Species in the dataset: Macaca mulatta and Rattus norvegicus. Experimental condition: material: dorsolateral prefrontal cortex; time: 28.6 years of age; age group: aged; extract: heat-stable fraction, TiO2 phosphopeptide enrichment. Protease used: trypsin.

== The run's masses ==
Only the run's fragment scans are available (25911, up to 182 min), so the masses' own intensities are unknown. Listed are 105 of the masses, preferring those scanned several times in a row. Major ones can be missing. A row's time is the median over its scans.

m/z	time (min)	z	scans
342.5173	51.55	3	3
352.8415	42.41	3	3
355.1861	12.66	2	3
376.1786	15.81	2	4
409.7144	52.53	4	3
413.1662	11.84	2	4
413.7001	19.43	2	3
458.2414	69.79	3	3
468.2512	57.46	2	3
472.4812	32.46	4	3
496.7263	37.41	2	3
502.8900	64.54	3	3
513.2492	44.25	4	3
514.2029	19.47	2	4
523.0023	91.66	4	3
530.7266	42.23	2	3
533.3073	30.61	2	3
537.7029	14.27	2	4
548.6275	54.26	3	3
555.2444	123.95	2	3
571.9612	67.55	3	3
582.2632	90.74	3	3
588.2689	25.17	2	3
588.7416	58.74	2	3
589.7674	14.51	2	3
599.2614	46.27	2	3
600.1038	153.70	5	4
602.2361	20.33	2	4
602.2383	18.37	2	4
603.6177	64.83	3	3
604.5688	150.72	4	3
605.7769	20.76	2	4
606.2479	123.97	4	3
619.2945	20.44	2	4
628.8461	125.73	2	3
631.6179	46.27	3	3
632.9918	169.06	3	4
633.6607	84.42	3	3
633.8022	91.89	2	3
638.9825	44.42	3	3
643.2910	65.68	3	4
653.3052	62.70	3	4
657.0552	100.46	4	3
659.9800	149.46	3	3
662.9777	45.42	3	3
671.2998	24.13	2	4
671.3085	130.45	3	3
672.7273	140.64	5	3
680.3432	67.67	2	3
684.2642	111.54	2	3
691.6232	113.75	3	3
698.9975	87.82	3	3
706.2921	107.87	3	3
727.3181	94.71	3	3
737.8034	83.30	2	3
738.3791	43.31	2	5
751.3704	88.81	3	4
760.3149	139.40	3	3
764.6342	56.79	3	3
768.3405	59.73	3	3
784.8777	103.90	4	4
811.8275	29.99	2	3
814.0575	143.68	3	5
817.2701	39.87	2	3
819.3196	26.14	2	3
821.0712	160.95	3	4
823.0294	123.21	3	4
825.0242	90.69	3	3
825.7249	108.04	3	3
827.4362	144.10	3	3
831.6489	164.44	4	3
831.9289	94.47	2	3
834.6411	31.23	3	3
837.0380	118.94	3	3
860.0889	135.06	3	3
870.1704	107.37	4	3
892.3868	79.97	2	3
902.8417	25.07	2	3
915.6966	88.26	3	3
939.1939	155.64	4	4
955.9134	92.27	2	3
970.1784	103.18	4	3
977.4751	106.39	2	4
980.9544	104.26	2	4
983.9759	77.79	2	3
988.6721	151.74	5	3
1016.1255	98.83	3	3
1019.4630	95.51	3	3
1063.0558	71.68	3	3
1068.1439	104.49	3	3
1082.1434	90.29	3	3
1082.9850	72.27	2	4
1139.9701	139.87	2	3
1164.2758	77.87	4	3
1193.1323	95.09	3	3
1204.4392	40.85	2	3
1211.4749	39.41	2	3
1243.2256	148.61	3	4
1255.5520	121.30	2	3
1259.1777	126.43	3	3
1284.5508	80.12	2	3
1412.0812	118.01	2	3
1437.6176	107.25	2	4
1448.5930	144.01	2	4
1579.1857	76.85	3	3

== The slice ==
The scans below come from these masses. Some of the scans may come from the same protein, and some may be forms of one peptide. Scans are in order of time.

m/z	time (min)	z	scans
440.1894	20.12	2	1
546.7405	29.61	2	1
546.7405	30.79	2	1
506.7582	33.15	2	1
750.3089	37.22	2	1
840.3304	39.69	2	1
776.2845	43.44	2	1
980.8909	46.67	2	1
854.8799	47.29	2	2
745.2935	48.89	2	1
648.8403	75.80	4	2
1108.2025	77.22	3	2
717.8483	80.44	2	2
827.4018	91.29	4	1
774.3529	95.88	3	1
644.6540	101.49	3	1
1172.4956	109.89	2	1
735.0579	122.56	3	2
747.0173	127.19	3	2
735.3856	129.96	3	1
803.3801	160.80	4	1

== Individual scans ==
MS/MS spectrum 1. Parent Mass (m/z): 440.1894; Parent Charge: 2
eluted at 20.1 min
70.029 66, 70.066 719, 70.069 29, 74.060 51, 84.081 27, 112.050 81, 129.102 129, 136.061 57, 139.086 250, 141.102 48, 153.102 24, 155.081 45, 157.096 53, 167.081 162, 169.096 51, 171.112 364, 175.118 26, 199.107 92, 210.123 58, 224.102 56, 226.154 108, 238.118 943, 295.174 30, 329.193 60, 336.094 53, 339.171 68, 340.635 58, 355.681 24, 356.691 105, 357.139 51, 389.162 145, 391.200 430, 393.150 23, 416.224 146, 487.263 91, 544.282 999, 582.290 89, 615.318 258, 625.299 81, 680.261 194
Proposed peptide: S[Phospho]PAGASGPR
Probability correct: 0.99
Protein: Hyaluronan binding protein 4 (HABP4, A0A5F7ZB11)
Ion assignments:
70.029 66 ?, 70.066 719 immonium P, 70.069 29 ?, 74.060 51 ?, 84.081 27 ?, 112.050 81 ?, 129.102 129 ?, 136.061 57 ?, 139.086 250 ?, 141.102 48 PA-CO internal, 153.102 24 ?, 155.081 45 GP internal, 157.096 53 ?, 167.081 162 b(2)-H3PO4, 169.096 51 PA internal, 171.112 364 ?, 175.118 26 y(1), 199.107 92 ?, 210.123 58 ?, 224.102 56 ?, 226.154 108 ?, 238.118 943 b(3)-H3PO4, 295.174 30 ?, 329.193 60 y(3), 336.094 53 b(3), 339.171 68 ?, 340.635 58 ?, 355.681 24 ?, 356.691 105 y(8)^2, 357.139 51 ?, 389.162 145 ?, 391.200 430 p-H3PO4^2, 393.150 23 ?, 416.224 146 y(4), 487.263 91 y(5), 544.282 999 y(6), 582.290 89 ?, 615.318 258 y(7), 625.299 81 ?, 680.261 194 ?

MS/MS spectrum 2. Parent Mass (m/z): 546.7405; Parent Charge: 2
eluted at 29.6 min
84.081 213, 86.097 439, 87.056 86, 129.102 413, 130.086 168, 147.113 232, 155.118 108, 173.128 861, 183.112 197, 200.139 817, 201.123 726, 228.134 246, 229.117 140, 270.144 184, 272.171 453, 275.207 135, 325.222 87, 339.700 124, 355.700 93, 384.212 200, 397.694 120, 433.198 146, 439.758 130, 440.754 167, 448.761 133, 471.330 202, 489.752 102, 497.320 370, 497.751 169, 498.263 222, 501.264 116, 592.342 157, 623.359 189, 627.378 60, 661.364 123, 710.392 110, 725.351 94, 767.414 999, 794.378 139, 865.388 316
Proposed peptide: SLS[Phospho]SS[Phospho]PVKK
Probability correct: 0.65
Competing matches: SLS[Phospho]S[Phospho]SPVKK, probability 0.30
Localization is not certain.
Protein: CDC42 effector protein 4 (CDC42EP4, F7F354)
Ion assignments under the best match:
84.081 213 immonium K-NH3, 86.097 439 immonium L/I, 87.056 86 ?, 129.102 413 y(1)-H2O, 130.086 168 y(1)-NH3, 147.113 232 y(1), 155.118 108 ?, 173.128 861 a(2), 183.112 197 b(2)-H2O, 200.139 817 ?, 201.123 726 b(2), 228.134 246 ?, 229.117 140 ?, 270.144 184 b(3)-H3PO4, 272.171 453 ?, 275.207 135 y(2), 325.222 87 PVK internal, 339.700 124 ?, 355.700 93 ?, 384.212 200 ?, 397.694 120 y(7)-H3PO4^2, 433.198 146 ?, 439.758 130 ?, 440.754 167 ?, 448.761 133 ?, 471.330 202 y(4), 489.752 102 ?, 497.320 370 ?, 497.751 169 p-H3PO4^2, 498.263 222 ?, 501.264 116 ?, 592.342 157 ?, 623.359 189 ?, 627.378 60 y(6)-H3PO4, 661.364 123 ?, 710.392 110 ?, 725.351 94 y(6), 767.414 999 ?, 794.378 139 y(7)-H3PO4, 865.388 316 ?

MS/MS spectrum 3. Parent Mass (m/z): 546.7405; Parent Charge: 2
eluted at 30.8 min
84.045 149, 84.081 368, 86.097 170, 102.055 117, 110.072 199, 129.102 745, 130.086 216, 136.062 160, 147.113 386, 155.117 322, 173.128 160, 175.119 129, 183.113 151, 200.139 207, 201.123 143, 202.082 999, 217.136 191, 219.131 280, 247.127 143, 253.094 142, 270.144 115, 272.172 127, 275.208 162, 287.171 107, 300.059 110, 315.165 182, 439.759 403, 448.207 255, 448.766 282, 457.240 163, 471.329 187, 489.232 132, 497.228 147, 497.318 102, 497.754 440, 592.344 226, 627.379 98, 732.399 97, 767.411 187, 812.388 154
Proposed peptide: S[Phospho]LSSS[Phospho]PVKK
Probability correct: 0.55
Competing matches: S[Phospho]LSS[Phospho]SPVKK, probability 0.30; SLS[Phospho]SS[Phospho]PVKK, probability 0.05
Localization is not certain.
Protein: CDC42 effector protein 4 (CDC42EP4, F7F354)
Ion assignments under the best match:
84.045 149 ?, 84.081 368 immonium K-NH3, 86.097 170 immonium L/I, 102.055 117 ?, 110.072 199 ?, 129.102 745 y(1)-H2O, 130.086 216 y(1)-NH3, 136.062 160 ?, 147.113 386 y(1), 155.117 322 ?, 173.128 160 ?, 175.119 129 ?, 183.113 151 b(2)-H3PO4, 200.139 207 ?, 201.123 143 ?, 202.082 999 ?, 217.136 191 ?, 219.131 280 ?, 247.127 143 ?, 253.094 142 a(2), 270.144 115 b(3)-H3PO4, 272.172 127 ?, 275.208 162 y(2), 287.171 107 ?, 300.059 110 ?, 315.165 182 ?, 439.759 403 ?, 448.207 255 ?, 448.766 282 ?, 457.240 163 ?, 471.329 187 y(4), 489.232 132 ?, 497.228 147 ?, 497.318 102 ?, 497.754 440 p-H3PO4^2, 592.344 226 ?, 627.379 98 y(6)-H3PO4, 732.399 97 ?, 767.411 187 ?, 812.388 154 y(7)

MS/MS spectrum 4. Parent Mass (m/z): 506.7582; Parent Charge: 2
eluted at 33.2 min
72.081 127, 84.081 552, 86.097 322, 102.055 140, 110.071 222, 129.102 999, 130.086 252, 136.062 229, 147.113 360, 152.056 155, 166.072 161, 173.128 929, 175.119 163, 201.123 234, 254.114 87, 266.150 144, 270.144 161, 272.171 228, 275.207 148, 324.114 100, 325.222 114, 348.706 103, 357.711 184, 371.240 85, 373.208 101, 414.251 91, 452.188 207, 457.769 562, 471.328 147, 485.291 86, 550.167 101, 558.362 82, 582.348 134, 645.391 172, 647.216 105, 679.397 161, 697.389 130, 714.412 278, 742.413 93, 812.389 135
Proposed peptide: SLS[Phospho]SSPVKK
Probability correct: 0.99
Protein: CDC42 effector protein 4 (CDC42EP4, F7F354)
Ion assignments:
72.081 127 immonium V, 84.081 552 immonium K-NH3, 86.097 322 immonium L/I, 102.055 140 ?, 110.071 222 ?, 129.102 999 y(1)-H2O, 130.086 252 y(1)-NH3, 136.062 229 ?, 147.113 360 y(1), 152.056 155 ?, 166.072 161 ?, 173.128 929 a(2), 175.119 163 ?, 201.123 234 b(2), 254.114 87 ?, 266.150 144 ?, 270.144 161 b(3)-H3PO4, 272.171 228 ?, 275.207 148 y(2), 324.114 100 ?, 325.222 114 PVK internal, 348.706 103 ?, 357.711 184 y(7)-H3PO4^2, 371.240 85 ?, 373.208 101 ?, 414.251 91 y(8)-H3PO4^2, 452.188 207 ?, 457.769 562 p-H3PO4^2, 471.328 147 y(4), 485.291 86 ?, 550.167 101 ?, 558.362 82 y(5), 582.348 134 ?, 645.391 172 y(6), 647.216 105 ?, 679.397 161 ?, 697.389 130 ?, 714.412 278 y(7)-H3PO4, 742.413 93 ?, 812.389 135 y(7)

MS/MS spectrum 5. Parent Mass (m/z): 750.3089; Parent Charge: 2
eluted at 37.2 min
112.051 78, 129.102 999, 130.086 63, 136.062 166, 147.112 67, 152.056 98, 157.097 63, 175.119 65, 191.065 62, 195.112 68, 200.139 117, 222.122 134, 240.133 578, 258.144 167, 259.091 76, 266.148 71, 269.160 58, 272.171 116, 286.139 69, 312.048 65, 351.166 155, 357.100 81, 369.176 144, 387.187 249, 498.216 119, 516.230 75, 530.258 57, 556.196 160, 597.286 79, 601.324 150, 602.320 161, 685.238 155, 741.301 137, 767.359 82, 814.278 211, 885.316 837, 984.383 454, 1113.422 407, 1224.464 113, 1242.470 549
Proposed peptide: EKEEVAEEAQSGGD + a sodium ion in place of a proton (+21.982 Da) (site open)
Probability correct: 0.90
Protein: Gamma-synuclein (EGK_19662, A0A8J8XDQ0)
Ion assignments:
112.051 78 ?, 129.102 999 ?, 130.086 63 ?, 136.062 166 ?, 147.112 67 ?, 152.056 98 ?, 157.097 63 ?, 175.119 65 ?, 191.065 62 ?, 195.112 68 ?, 200.139 117 ?, 222.122 134 ?, 240.133 578 b(2)-H2O, 258.144 167 b(2), 259.091 76 EE internal, 266.148 71 ?, 269.160 58 ?, 272.171 116 ?, 286.139 69 ?, 312.048 65 ?, 351.166 155 ?, 357.100 81 y(4), 369.176 144 b(3)-H2O, 387.187 249 b(3), 498.216 119 b(4)-H2O, 516.230 75 b(4), 530.258 57 ?, 556.196 160 y(6), 597.286 79 b(5)-H2O, 601.324 150 ?, 602.320 161 ?, 685.238 155 y(7), 741.301 137 p-H2O^2, 767.359 82 ?, 814.278 211 y(8), 885.316 837 y(9), 984.383 454 y(10), 1113.422 407 y(11), 1224.464 113 y(12)-H2O, 1242.470 549 y(12)

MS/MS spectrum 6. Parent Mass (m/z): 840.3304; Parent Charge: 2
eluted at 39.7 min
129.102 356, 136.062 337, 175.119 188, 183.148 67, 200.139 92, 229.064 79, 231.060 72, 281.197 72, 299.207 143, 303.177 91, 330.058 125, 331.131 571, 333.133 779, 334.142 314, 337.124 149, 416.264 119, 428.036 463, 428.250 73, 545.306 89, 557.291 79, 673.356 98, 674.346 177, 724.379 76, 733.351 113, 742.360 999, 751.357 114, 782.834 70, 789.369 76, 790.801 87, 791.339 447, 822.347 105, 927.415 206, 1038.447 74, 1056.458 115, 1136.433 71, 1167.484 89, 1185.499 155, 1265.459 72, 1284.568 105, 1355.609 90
Proposed peptide: KAVEES[Phospho]S[Phospho]DEELQR
Probability correct: 0.99
Protein: HIRA interacting protein 3 (HIRIP3, F6UD07)
Ion assignments:
129.102 356 ?, 136.062 337 ?, 175.119 188 y(1), 183.148 67 ?, 200.139 92 b(2), 229.064 79 ?, 231.060 72 ?, 281.197 72 b(3)-H2O, 299.207 143 b(3), 303.177 91 y(2), 330.058 125 ?, 331.131 571 ?, 333.133 779 ?, 334.142 314 ?, 337.124 149 ?, 416.264 119 y(3), 428.036 463 ?, 428.250 73 b(4), 545.306 89 y(4), 557.291 79 b(5), 673.356 98 ?, 674.346 177 y(5), 724.379 76 ?, 733.351 113 ?, 742.360 999 ?, 751.357 114 ?, 782.834 70 ?, 789.369 76 y(6), 790.801 87 ?, 791.339 447 p-H3PO4^2, 822.347 105 ?, 927.415 206 ?, 1038.447 74 ?, 1056.458 115 ?, 1136.433 71 ?, 1167.484 89 ?, 1185.499 155 ?, 1265.459 72 ?, 1284.568 105 ?, 1355.609 90 ?

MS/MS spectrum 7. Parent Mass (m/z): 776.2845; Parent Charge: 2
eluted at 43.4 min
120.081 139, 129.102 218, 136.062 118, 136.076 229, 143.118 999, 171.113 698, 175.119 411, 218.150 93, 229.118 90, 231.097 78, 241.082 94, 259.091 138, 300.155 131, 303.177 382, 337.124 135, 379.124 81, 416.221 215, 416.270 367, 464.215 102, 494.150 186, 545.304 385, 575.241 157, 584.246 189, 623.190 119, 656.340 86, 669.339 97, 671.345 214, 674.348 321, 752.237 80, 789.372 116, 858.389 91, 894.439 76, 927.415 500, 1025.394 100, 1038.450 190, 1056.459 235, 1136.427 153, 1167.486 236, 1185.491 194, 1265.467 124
Relative to scan 6, the neutral mass is about 128.09 Da lighter. Shared peaks include that scan's y(1), y(2), y(4), y(5) and y(6). Moved by the same mass: that scan's b(3) to 171.11 (b(2) here), b(4) to 300.16 (b(3) here).
Proposed peptide: AVEES[Phospho]S[Phospho]DEELQR
Probability correct: 0.99
Protein: HIRA interacting protein 3 (HIRIP3, F6UD07)
Ion assignments:
120.081 139 ?, 129.102 218 ?, 136.062 118 ?, 136.076 229 ?, 143.118 999 a(2), 171.113 698 b(2), 175.119 411 y(1), 218.150 93 ?, 229.118 90 VE internal, 231.097 78 EE-CO internal, 241.082 94 EE-H2O internal, 259.091 138 EE internal, 300.155 131 b(3), 303.177 382 y(2), 337.124 135 ?, 379.124 81 ?, 416.221 215 ?, 416.270 367 ?, 464.215 102 ?, 494.150 186 ?, 545.304 385 y(4), 575.241 157 ?, 584.246 189 ?, 623.190 119 ?, 656.340 86 y(5)-H2O, 669.339 97 ?, 671.345 214 ?, 674.348 321 y(5), 752.237 80 ?, 789.372 116 y(6), 858.389 91 y(7)-H3PO4, 894.439 76 ?, 927.415 500 ?, 1025.394 100 y(8)-H3PO4, 1038.450 190 ?, 1056.459 235 ?, 1136.427 153 ?, 1167.486 236 ?, 1185.491 194 ?, 1265.467 124 ?

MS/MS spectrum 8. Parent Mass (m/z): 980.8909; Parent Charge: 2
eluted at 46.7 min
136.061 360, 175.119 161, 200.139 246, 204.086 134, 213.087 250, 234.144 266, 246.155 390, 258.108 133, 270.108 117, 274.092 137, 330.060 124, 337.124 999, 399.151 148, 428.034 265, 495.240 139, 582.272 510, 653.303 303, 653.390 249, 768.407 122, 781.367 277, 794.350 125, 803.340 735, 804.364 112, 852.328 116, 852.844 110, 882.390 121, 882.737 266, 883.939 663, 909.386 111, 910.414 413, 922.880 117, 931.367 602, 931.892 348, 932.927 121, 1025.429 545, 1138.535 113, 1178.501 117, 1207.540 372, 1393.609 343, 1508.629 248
Proposed peptide: AGEPDGES[Phospho]LDEQASSSSSK
Probability correct: 0.99
Protein: CDC42 effector protein 4 (CDC42EP4, F7F354)
Ion assignments:
136.061 360 ?, 175.119 161 ?, 200.139 246 ?, 204.086 134 ?, 213.087 250 PD internal, 234.144 266 y(2), 246.155 390 ?, 258.108 133 b(3), 270.108 117 PDG internal, 274.092 137 ?, 330.060 124 ?, 337.124 999 ?, 399.151 148 GEPD internal, 428.034 265 ?, 495.240 139 y(5), 582.272 510 y(6), 653.303 303 y(7), 653.390 249 ?, 768.407 122 ?, 781.367 277 y(8), 794.350 125 ?, 803.340 735 y(16)-H3PO4^2, 804.364 112 ?, 852.328 116 y(16)^2, 852.844 110 ?, 882.390 121 ?, 882.737 266 ?, 883.939 663 ?, 909.386 111 ?, 910.414 413 y(9), 922.880 117 ?, 931.367 602 ?, 931.892 348 p-H3PO4^2, 932.927 121 ?, 1025.429 545 y(10), 1138.535 113 y(11), 1178.501 117 ?, 1207.540 372 y(12)-H3PO4, 1393.609 343 y(14)-H3PO4, 1508.629 248 y(15)-H3PO4

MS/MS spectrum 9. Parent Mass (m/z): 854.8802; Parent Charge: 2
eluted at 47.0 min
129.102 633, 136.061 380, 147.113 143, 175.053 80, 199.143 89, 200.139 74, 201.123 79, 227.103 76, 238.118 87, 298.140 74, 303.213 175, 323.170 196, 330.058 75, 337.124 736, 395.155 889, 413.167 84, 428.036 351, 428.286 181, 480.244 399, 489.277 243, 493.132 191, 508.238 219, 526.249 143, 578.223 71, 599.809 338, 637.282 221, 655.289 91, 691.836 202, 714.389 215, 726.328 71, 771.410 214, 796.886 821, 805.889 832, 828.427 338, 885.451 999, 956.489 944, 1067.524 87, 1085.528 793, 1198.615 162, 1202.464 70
Proposed peptide: EVS[Phospho]DIEAGGGPQGERK
Probability correct: 0.99
Protein: HIRA interacting protein 3 (HIRIP3, F6UD07)
Ion assignments:
129.102 633 y(1)-H2O, 136.061 380 ?, 147.113 143 y(1), 175.053 80 ?, 199.143 89 ?, 200.139 74 ?, 201.123 79 a(2), 227.103 76 ?, 238.118 87 ?, 298.140 74 b(3)-H3PO4, 303.213 175 y(2), 323.170 196 ?, 330.058 75 ?, 337.124 736 ?, 395.155 889 ?, 413.167 84 b(4)-H3PO4, 428.036 351 ?, 428.286 181 ?, 480.244 399 ?, 489.277 243 y(4), 493.132 191 b(4)-H2O, 508.238 219 ?, 526.249 143 b(5)-H3PO4, 578.223 71 ?, 599.809 338 y(12)^2, 637.282 221 ?, 655.289 91 b(6)-H3PO4, 691.836 202 y(14)-H3PO4^2, 714.389 215 y(6), 726.328 71 b(7)-H3PO4, 771.410 214 y(7), 796.886 821 ?, 805.889 832 p-H3PO4^2, 828.427 338 y(8), 885.451 999 y(9), 956.489 944 y(10), 1067.524 87 y(11)-H2O, 1085.528 793 y(11), 1198.615 162 y(12), 1202.464 70 b(12)-H2O

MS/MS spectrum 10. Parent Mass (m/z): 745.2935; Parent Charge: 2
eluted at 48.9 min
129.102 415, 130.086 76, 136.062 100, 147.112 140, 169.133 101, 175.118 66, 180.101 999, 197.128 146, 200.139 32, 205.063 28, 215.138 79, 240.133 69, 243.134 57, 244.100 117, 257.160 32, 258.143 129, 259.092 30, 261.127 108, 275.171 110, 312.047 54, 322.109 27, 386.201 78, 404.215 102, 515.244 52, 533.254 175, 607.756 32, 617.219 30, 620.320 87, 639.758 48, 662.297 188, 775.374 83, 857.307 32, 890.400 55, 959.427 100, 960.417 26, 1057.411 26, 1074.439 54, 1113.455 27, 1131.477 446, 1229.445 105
Proposed peptide: LM[Oxidation]GDS[Phospho]DIEEEQK
Probability correct: 0.99
Protein: HIRA interacting protein 3 (HIRIP3, F6UD07)
Ion assignments:
129.102 415 y(1)-H2O, 130.086 76 y(1)-NH3, 136.062 100 ?, 147.112 140 y(1), 169.133 101 ?, 175.118 66 ?, 180.101 999 ?, 197.128 146 b(2)-CH4SO, 200.139 32 ?, 205.063 28 M[Oxidation]G internal, 215.138 79 IE-CO internal, 240.133 69 ?, 243.134 57 IE internal, 244.100 117 ?, 257.160 32 y(2)-H2O, 258.143 129 y(2)-NH3, 259.092 30 EE internal, 261.127 108 b(2), 275.171 110 y(2), 312.047 54 ?, 322.109 27 ?, 386.201 78 y(3)-H2O, 404.215 102 y(3), 515.244 52 y(4)-H2O, 533.254 175 y(4), 607.756 32 ?, 617.219 30 b(6)-H3PO4, 620.320 87 ?, 639.758 48 y(11)-H3PO4^2, 662.297 188 y(5), 775.374 83 y(6), 857.307 32 ?, 890.400 55 y(7), 959.427 100 y(8)-H3PO4, 960.417 26 ?, 1057.411 26 y(8), 1074.439 54 y(9)-H3PO4, 1113.455 27 ?, 1131.477 446 y(10)-H3PO4, 1229.445 105 y(10)

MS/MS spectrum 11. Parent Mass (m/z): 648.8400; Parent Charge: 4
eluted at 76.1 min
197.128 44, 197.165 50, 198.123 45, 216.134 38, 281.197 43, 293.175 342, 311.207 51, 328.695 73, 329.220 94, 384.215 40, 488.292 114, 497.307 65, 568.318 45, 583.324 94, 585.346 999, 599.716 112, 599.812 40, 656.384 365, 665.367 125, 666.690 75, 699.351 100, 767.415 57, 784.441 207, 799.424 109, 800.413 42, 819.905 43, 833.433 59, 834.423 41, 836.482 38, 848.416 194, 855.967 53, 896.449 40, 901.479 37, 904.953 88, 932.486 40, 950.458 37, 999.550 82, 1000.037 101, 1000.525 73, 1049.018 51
Proposed peptide: KSLPAPVAQRPDS[Phospho]PGGGLQAPGQKR
Probability correct: 0.90
Protein: Hyaluronan binding protein 4 (HABP4, A0A5F7ZB11)
Ion assignments:
197.128 44 PV internal, 197.165 50 ?, 198.123 45 b(2)-H2O, 216.134 38 b(2), 281.197 43 ?, 293.175 342 y(5)^2, 311.207 51 b(3)-H2O, 328.695 73 y(6)^2, 329.220 94 b(3), 384.215 40 y(7)-NH3^2, 488.292 114 y(4), 497.307 65 b(5), 568.318 45 y(5)-NH3, 583.324 94 y(12)^2, 585.346 999 y(5), 599.716 112 ?, 599.812 40 ?, 656.384 365 y(6), 665.367 125 b(13)-H3PO4^2, 666.690 75 ?, 699.351 100 y(20)^3, 767.415 57 y(7)-NH3, 784.441 207 y(7), 799.424 109 b(17)-H3PO4^2, 800.413 42 ?, 819.905 43 b(16)^2, 833.433 59 ?, 834.423 41 ?, 836.482 38 ?, 848.416 194 b(17)^2, 855.967 53 b(18)-H3PO4^2, 896.449 40 b(18)-NH3^2, 901.479 37 y(18)-H3PO4^2, 904.953 88 b(18)^2, 932.486 40 ?, 950.458 37 y(18)^2, 999.550 82 ?, 1000.037 101 ?, 1000.525 73 ?, 1049.018 51 ?

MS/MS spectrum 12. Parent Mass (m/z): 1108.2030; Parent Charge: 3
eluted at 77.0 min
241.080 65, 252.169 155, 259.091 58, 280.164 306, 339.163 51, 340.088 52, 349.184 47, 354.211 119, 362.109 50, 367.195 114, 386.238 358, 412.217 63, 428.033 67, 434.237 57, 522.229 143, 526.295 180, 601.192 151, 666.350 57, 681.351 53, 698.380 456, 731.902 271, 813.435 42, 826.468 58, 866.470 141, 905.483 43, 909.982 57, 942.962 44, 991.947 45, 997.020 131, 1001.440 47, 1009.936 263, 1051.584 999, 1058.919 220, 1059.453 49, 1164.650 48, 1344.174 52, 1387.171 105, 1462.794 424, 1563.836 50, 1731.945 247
Proposed peptide: ATS[Phospho]PLSTSTASM[Oxidation]VSSSPATPSNIPQKPSQPAAK
Probability correct: 0.75
Competing matches: AT[Phospho]SPLSTSTASM[Oxidation]VSSSPATPSNIPQKPSQPAAK, probability 0.10; another sequence or form, probability 0.15
Localization is not certain.
Protein: CAP-Gly domain-containing linker protein 1 isoform a (CLIP1, H9FY73)
Ion assignments under the best match:
241.080 65 ?, 252.169 155 ?, 259.091 58 ?, 280.164 306 ?, 339.163 51 b(4)-H3PO4, 340.088 52 b(3), 349.184 47 ?, 354.211 119 PQK internal, 362.109 50 ?, 367.195 114 PATP internal, 386.238 358 y(4), 412.217 63 PSNI internal, 428.033 67 ?, 434.237 57 ?, 522.229 143 ?, 526.295 180 y(10)^2, 601.192 151 ?, 666.350 57 PQKPSQ internal, 681.351 53 y(7)-NH3, 698.380 456 y(7), 731.902 271 y(14)^2, 813.435 42 ?, 826.468 58 y(8), 866.470 141 y(17)^2, 905.483 43 ?, 909.982 57 y(18)^2, 942.962 44 ?, 991.947 45 ?, 997.020 131 y(20)^2, 1001.440 47 ?, 1009.936 263 ?, 1051.584 999 y(10), 1058.919 220 ?, 1059.453 49 ?, 1164.650 48 ?, 1344.174 52 ?, 1387.171 105 y(28)^2, 1462.794 424 y(14), 1563.836 50 y(15), 1731.945 247 y(17)

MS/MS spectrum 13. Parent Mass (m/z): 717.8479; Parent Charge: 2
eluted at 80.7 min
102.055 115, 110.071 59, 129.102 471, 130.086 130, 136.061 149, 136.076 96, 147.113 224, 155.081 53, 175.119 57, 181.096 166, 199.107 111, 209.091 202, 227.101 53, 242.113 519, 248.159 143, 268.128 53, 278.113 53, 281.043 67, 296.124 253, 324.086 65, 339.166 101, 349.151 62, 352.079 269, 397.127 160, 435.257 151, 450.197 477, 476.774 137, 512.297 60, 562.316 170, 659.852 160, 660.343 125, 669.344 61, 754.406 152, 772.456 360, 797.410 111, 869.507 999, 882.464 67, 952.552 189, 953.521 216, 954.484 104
Proposed peptide: EPSAT[Phospho]PPISNLTK
Probability correct: 0.99
Protein: CAP-Gly domain-containing linker protein 1 isoform a (CLIP1, H9FY73)
Ion assignments:
102.055 115 a(1), 110.071 59 ?, 129.102 471 y(1)-H2O, 130.086 130 y(1)-NH3, 136.061 149 ?, 136.076 96 ?, 147.113 224 y(1), 155.081 53 ?, 175.119 57 ?, 181.096 166 ?, 199.107 111 a(2), 209.091 202 b(2)-H2O, 227.101 53 b(2), 242.113 519 ?, 248.159 143 y(2), 268.128 53 ?, 278.113 53 ?, 281.043 67 ?, 296.124 253 b(3)-H2O, 324.086 65 ?, 339.166 101 ?, 349.151 62 ?, 352.079 269 ?, 397.127 160 ?, 435.257 151 y(8)^2, 450.197 477 ?, 476.774 137 y(9)-H3PO4^2, 512.297 60 y(10)-H3PO4^2, 562.316 170 y(5), 659.852 160 ?, 660.343 125 ?, 669.344 61 ?, 754.406 152 ?, 772.456 360 y(7), 797.410 111 ?, 869.507 999 y(8), 882.464 67 ?, 952.552 189 y(9)-H3PO4, 953.521 216 ?, 954.484 104 ?

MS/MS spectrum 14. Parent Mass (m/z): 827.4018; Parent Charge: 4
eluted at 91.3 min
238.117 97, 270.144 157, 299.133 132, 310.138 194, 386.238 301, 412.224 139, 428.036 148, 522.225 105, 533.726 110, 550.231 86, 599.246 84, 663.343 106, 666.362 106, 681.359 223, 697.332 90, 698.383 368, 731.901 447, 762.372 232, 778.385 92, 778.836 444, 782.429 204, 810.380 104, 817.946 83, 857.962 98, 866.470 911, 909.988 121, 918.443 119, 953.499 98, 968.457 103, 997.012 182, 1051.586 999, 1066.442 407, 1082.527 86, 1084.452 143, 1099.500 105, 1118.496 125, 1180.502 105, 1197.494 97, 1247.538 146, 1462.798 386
Proposed peptide: ATS[Phospho]PLSTSTASMVSSSPATPSNIPQKPSQPAAK
Probability correct: 0.55
Competing matches: ATSPLS[Phospho]TSTASMVSSSPATPSNIPQKPSQPAAK, probability 0.10; AT[Phospho]SPLSTSTASMVSSSPATPSNIPQKPSQPAAK, probability 0.05; ATSPLSTS[Phospho]TASMVSSSPATPSNIPQKPSQPAAK, probability 0.05; another sequence or form, probability 0.25
Localization is not certain.
Protein: CAP-Gly domain-containing linker protein 1 isoform a (CLIP1, H9FY73), if the peptide is right
Ion assignments under the best match:
238.117 97 ?, 270.144 157 PAT internal, 299.133 132 PSN internal, 310.138 194 ?, 386.238 301 y(4), 412.224 139 ?, 428.036 148 ?, 522.225 105 ?, 533.726 110 ?, 550.231 86 b(5), 599.246 84 ?, 663.343 106 ?, 666.362 106 ?, 681.359 223 y(7)-NH3, 697.332 90 ?, 698.383 368 y(7), 731.901 447 y(14)^2, 762.372 232 ?, 778.385 92 ?, 778.836 444 ?, 782.429 204 y(15)^2, 810.380 104 ?, 817.946 83 y(16)^2, 857.962 98 y(17)-NH3^2, 866.470 911 y(17)^2, 909.988 121 y(18)^2, 918.443 119 ?, 953.499 98 y(19)^2, 968.457 103 ?, 997.012 182 y(20)^2, 1051.586 999 y(10), 1066.442 407 b(11)-H2O, 1082.527 86 ?, 1084.452 143 b(11), 1099.500 105 ?, 1118.496 125 ?, 1180.502 105 ?, 1197.494 97 b(12)-H2O, 1247.538 146 ?, 1462.798 386 y(14)

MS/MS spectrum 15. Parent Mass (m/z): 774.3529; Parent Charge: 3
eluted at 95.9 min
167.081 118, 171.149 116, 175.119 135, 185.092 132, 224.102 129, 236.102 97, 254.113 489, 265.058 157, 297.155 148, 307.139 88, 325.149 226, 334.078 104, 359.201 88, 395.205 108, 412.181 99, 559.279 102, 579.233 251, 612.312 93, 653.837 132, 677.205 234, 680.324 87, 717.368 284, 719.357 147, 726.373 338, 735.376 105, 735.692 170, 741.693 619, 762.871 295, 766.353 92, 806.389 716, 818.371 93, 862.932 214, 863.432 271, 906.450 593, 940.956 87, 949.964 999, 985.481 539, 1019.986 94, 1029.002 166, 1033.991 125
Proposed peptide: S[Phospho]PSASSLSSMSSVASSVSSRPSR
Probability correct: 0.85
Competing matches: SPS[Phospho]ASSLSSMSSVASSVSSRPSR, probability 0.15
Localization is not certain.
Protein: CAP-Gly domain-containing linker protein 1 isoform a (CLIP1, H9FY73)
Ion assignments under the best match:
167.081 118 b(2)-H3PO4, 171.149 116 ?, 175.119 135 y(1), 185.092 132 PS internal, 224.102 129 ?, 236.102 97 ?, 254.113 489 b(3)-H3PO4, 265.058 157 b(2), 297.155 148 ?, 307.139 88 ?, 325.149 226 b(4)-H3PO4, 334.078 104 b(3)-H2O, 359.201 88 y(3), 395.205 108 ?, 412.181 99 b(5)-H3PO4, 559.279 102 ?, 579.233 251 ?, 612.312 93 ?, 653.837 132 y(13)^2, 677.205 234 ?, 680.324 87 ?, 717.368 284 ?, 719.357 147 y(14)^2, 726.373 338 ?, 735.376 105 ?, 735.692 170 ?, 741.693 619 p-H3PO4^3, 762.871 295 y(15)^2, 766.353 92 ?, 806.389 716 y(16)^2, 818.371 93 ?, 862.932 214 y(17)^2, 863.432 271 y(17)^2 13C, 906.450 593 y(18)^2, 940.956 87 y(19)-H2O^2, 949.964 999 y(19)^2, 985.481 539 y(20)^2, 1019.986 94 y(21)-H2O^2, 1029.002 166 y(21)^2, 1033.991 125 ?

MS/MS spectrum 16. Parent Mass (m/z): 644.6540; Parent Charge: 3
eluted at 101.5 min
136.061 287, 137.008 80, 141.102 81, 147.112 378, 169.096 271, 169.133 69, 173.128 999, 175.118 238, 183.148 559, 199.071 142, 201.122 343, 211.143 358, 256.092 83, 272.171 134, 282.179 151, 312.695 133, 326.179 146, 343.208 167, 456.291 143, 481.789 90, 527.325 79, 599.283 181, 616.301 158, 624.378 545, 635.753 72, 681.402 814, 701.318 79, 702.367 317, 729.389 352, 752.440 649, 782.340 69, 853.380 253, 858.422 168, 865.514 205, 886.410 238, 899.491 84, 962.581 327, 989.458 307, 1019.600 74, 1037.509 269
Proposed peptide: TSPYGGS[Phospho]PAAPLAGPALPAR with an M+1 precursor
Probability correct: 0.40
Competing matches: TS[Phospho]PYGGSPAAPLAGPALPAR with an M+1 precursor, probability 0.40; another sequence or form, probability 0.20
Localization is not certain.
Protein: Hyperpolarization activated cyclic nucleotide gated potassium and sodium channel 2 (HCN2, F7EIQ2), if the peptide is right
Ion assignments under the best match:
136.061 287 ?, 137.008 80 ?, 141.102 81 ?, 147.112 378 ?, 169.096 271 ?, 169.133 69 ?, 173.128 999 ?, 175.118 238 y(1), 183.148 559 ?, 199.071 142 ?, 201.122 343 ?, 211.143 358 ?, 256.092 83 ?, 272.171 134 ?, 282.179 151 APL internal, 312.695 133 y(6)^2, 326.179 146 y(3)-NH3, 343.208 167 y(3), 456.291 143 y(4), 481.789 90 y(10)^2, 527.325 79 y(5), 599.283 181 ?, 616.301 158 ?, 624.378 545 y(6), 635.753 72 ?, 681.402 814 y(7), 701.318 79 ?, 702.367 317 ?, 729.389 352 ?, 752.440 649 y(8), 782.340 69 ?, 853.380 253 ?, 858.422 168 ?, 865.514 205 y(9), 886.410 238 ?, 899.491 84 ?, 962.581 327 y(10), 989.458 307 ?, 1019.600 74 ?, 1037.509 269 ?

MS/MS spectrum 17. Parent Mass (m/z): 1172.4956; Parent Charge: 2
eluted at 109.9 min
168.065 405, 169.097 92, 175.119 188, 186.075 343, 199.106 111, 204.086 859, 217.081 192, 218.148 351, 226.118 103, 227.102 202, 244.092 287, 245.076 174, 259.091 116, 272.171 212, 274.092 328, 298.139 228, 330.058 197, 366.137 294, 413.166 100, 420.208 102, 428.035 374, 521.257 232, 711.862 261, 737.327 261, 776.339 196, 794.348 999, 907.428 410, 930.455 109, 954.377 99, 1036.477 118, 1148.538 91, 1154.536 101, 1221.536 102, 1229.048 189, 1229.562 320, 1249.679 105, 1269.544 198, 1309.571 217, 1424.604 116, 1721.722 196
Proposed peptide: no confident match

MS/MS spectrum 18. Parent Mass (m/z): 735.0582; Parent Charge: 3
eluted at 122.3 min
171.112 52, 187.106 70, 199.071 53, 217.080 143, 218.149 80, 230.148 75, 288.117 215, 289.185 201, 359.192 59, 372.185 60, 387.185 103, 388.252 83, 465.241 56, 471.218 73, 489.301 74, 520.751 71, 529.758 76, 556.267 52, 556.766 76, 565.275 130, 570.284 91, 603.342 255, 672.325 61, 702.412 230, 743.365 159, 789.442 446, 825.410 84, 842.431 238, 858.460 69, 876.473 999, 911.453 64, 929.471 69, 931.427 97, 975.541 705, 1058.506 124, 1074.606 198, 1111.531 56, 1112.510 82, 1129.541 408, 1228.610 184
Proposed peptide: TKEQANAVSEAVVSSVNTVAAK
Probability correct: 0.99
Protein: Gamma-synuclein (EGK_19662, A0A8J8XDQ0)
Ion assignments:
171.112 52 AV internal, 187.106 70 VS internal, 199.071 53 SE-H2O internal, 217.080 143 SE internal, 218.149 80 y(2), 230.148 75 b(2), 288.117 215 SEA internal, 289.185 201 y(3), 359.192 59 b(3), 372.185 60 b(7)^2, 387.185 103 AVSE internal, 388.252 83 y(4), 465.241 56 ?, 471.218 73 ?, 489.301 74 y(5), 520.751 71 b(10)-H2O^2, 529.758 76 b(10)^2, 556.267 52 b(11)-H2O^2, 556.766 76 b(11)-NH3^2, 565.275 130 b(11)^2, 570.284 91 ?, 603.342 255 y(6), 672.325 61 b(6), 702.412 230 y(7), 743.365 159 b(7), 789.442 446 y(8), 825.410 84 b(8)-NH3, 842.431 238 b(8), 858.460 69 y(9)-H2O, 876.473 999 y(9), 911.453 64 b(9)-H2O, 929.471 69 b(9), 931.427 97 ?, 975.541 705 y(10), 1058.506 124 b(10), 1074.606 198 y(11), 1111.531 56 b(11)-H2O, 1112.510 82 b(11)-NH3, 1129.541 408 b(11), 1228.610 184 b(12)

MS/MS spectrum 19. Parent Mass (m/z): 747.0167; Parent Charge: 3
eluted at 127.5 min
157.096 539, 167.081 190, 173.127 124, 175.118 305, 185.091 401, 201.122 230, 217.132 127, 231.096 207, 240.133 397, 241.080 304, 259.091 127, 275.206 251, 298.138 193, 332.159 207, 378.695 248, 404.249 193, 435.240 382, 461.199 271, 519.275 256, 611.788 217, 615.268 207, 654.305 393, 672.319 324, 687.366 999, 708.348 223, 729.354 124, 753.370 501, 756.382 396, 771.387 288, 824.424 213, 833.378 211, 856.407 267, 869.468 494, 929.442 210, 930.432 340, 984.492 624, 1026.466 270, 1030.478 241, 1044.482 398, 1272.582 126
Proposed peptide: no confident match

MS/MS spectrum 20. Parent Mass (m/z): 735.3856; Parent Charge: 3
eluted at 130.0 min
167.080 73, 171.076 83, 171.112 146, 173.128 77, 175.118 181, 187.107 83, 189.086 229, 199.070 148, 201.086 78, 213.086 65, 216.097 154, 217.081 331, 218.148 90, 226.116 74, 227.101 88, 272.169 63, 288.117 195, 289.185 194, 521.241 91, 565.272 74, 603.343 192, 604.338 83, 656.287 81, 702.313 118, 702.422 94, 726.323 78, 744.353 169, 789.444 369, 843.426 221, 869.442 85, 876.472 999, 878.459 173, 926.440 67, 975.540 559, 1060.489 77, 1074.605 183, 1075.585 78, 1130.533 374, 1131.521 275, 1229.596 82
Proposed peptide: TKEQAN[Deamidated]AVSEAVVSSVNTVAAK
Probability correct: 0.45
Competing matches: TKEQ[Deamidated]ANAVSEAVVSSVNTVAAK, probability 0.40; another sequence or form, probability 0.15
Localization is not certain.
Protein: Gamma-synuclein (EGK_19662, A0A8J8XDQ0)
Ion assignments under the best match:
167.080 73 ?, 171.076 83 ?, 171.112 146 AV internal, 173.128 77 ?, 175.118 181 ?, 187.107 83 VS internal, 189.086 229 SE-CO internal, 199.070 148 SE-H2O internal, 201.086 78 EA internal, 213.086 65 ?, 216.097 154 NT internal, 217.081 331 SE internal, 218.148 90 y(2), 226.116 74 ?, 227.101 88 ?, 272.169 63 ?, 288.117 195 SEA internal, 289.185 194 y(3), 521.241 91 b(10)-H2O^2, 565.272 74 ?, 603.343 192 y(6), 604.338 83 ?, 656.287 81 b(6)-NH3, 702.313 118 ?, 702.422 94 y(7), 726.323 78 ?, 744.353 169 b(7), 789.444 369 y(8), 843.426 221 b(8), 869.442 85 ?, 876.472 999 y(9), 878.459 173 ?, 926.440 67 ?, 975.540 559 y(10), 1060.489 77 ?, 1074.605 183 y(11), 1075.585 78 ?, 1130.533 374 b(11), 1131.521 275 ?, 1229.596 82 b(12)

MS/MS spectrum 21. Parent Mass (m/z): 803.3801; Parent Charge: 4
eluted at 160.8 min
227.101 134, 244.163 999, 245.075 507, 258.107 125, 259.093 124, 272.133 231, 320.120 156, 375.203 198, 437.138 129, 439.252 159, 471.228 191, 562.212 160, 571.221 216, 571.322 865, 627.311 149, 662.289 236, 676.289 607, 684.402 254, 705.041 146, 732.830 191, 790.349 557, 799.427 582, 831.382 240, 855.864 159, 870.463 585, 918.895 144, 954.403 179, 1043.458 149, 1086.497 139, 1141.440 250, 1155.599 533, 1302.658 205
Proposed peptide: RN[Deamidated]GAAGPHS[Phospho]PDPLLDEQAFGDLADLPVMPK with an M+1 precursor
Probability correct: 0.90
Protein: CDC42 effector protein 4 (CDC42EP4, F7F354)
Ion assignments:
227.101 134 ?, 244.163 999 y(2), 245.075 507 DE internal, 258.107 125 EQ internal, 259.093 124 ?, 272.133 231 b(2), 320.120 156 FGD internal, 375.203 198 y(3), 437.138 129 ?, 439.252 159 DPLL internal, 471.228 191 b(5), 562.212 160 b(11)-H2O^2, 571.221 216 b(11)^2, 571.322 865 y(5), 627.311 149 ?, 662.289 236 ?, 676.289 607 b(13)^2, 684.402 254 y(6), 705.041 146 ?, 732.830 191 b(14)^2, 790.349 557 b(15)^2, 799.427 582 y(7), 831.382 240 b(9)-H3PO4, 855.864 159 ?, 870.463 585 y(8), 918.895 144 b(17)^2, 954.403 179 b(18)^2, 1043.458 149 b(11)-H3PO4, 1086.497 139 ?, 1141.440 250 b(11), 1155.599 533 y(11), 1302.658 205 y(12)

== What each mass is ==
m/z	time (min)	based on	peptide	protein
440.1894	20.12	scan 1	S[Phospho]PAGASGPR	HABP4
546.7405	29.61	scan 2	SLS[Phospho]SS[Phospho]PVKK (site uncertain)	CDC42EP4
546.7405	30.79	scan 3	S[Phospho]LSSS[Phospho]PVKK (site uncertain)	CDC42EP4
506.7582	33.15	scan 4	SLS[Phospho]SSPVKK	CDC42EP4
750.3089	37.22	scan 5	EKEEVAEEAQSGGD plus a sodium ion in place of a proton (+21.982 Da), site not determined	Gamma-synuclein (A0A8J8XDQ0)
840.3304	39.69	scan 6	KAVEES[Phospho]S[Phospho]DEELQR	HIRIP3
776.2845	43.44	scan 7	AVEES[Phospho]S[Phospho]DEELQR	HIRIP3
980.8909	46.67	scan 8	AGEPDGES[Phospho]LDEQASSSSSK	CDC42EP4
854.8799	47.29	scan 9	EVS[Phospho]DIEAGGGPQGERK	HIRIP3
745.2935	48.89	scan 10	LM[Oxidation]GDS[Phospho]DIEEEQK	HIRIP3
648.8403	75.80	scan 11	KSLPAPVAQRPDS[Phospho]PGGGLQAPGQKR	HABP4
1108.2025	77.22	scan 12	ATS[Phospho]PLSTSTASM[Oxidation]VSSSPATPSNIPQKPSQPAAK (site uncertain)	CLIP1
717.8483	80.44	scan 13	EPSAT[Phospho]PPISNLTK	CLIP1
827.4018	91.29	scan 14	ATS[Phospho]PLSTSTASMVSSSPATPSNIPQKPSQPAAK (uncertain)	CLIP1, if the peptide is right
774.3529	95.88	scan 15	S[Phospho]PSASSLSSMSSVASSVSSRPSR (site uncertain)	CLIP1
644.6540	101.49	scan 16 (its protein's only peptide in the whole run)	TSPYGGS[Phospho]PAAPLAGPALPAR with an M+1 precursor (only a guess)	HCN2, if the peptide is right (rests on one peptide)
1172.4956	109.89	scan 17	unknown	-
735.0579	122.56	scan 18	TKEQANAVSEAVVSSVNTVAAK	Gamma-synuclein (A0A8J8XDQ0)
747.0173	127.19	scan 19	unknown	-
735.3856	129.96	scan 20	TKEQAN[Deamidated]AVSEAVVSSVNTVAAK (site uncertain)	Gamma-synuclein (A0A8J8XDQ0)
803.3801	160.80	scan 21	RN[Deamidated]GAAGPHS[Phospho]PDPLLDEQAFGDLADLPVMPK with an M+1 precursor	CDC42EP4

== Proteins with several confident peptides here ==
- Scans 1 and 11: 2 peptides of Hyaluronan binding protein 4 (HABP4, A0A5F7ZB11). These scans cover residues 75-83 and 97-121 of its 414 residues.
- Scans 2, 3, 4, 8 and 21: 3 peptides of CDC42 effector protein 4 (CDC42EP4, F7F354). These scans cover residues 57-75, 138-146 and 166-195 of its 356 residues.
- Scans 5, 18 and 20: 2 peptides of Gamma-synuclein (EGK_19662, A0A8J8XDQ0). These scans cover residues 59-80 and 114-127 of its 127 residues.
- Scans 6, 7, 9 and 10: 4 peptides of HIRA interacting protein 3 (HIRIP3, F6UD07). These scans cover residues 386-398, 529-540 and 612-627 of its 800 residues.
- Scans 12, 13 and 15: 3 peptides of CAP-Gly domain-containing linker protein 1 isoform a (CLIP1, H9FY73). These scans cover residues 145-190 and 310-332 of its 1429 residues. Scan 14 may belong here too.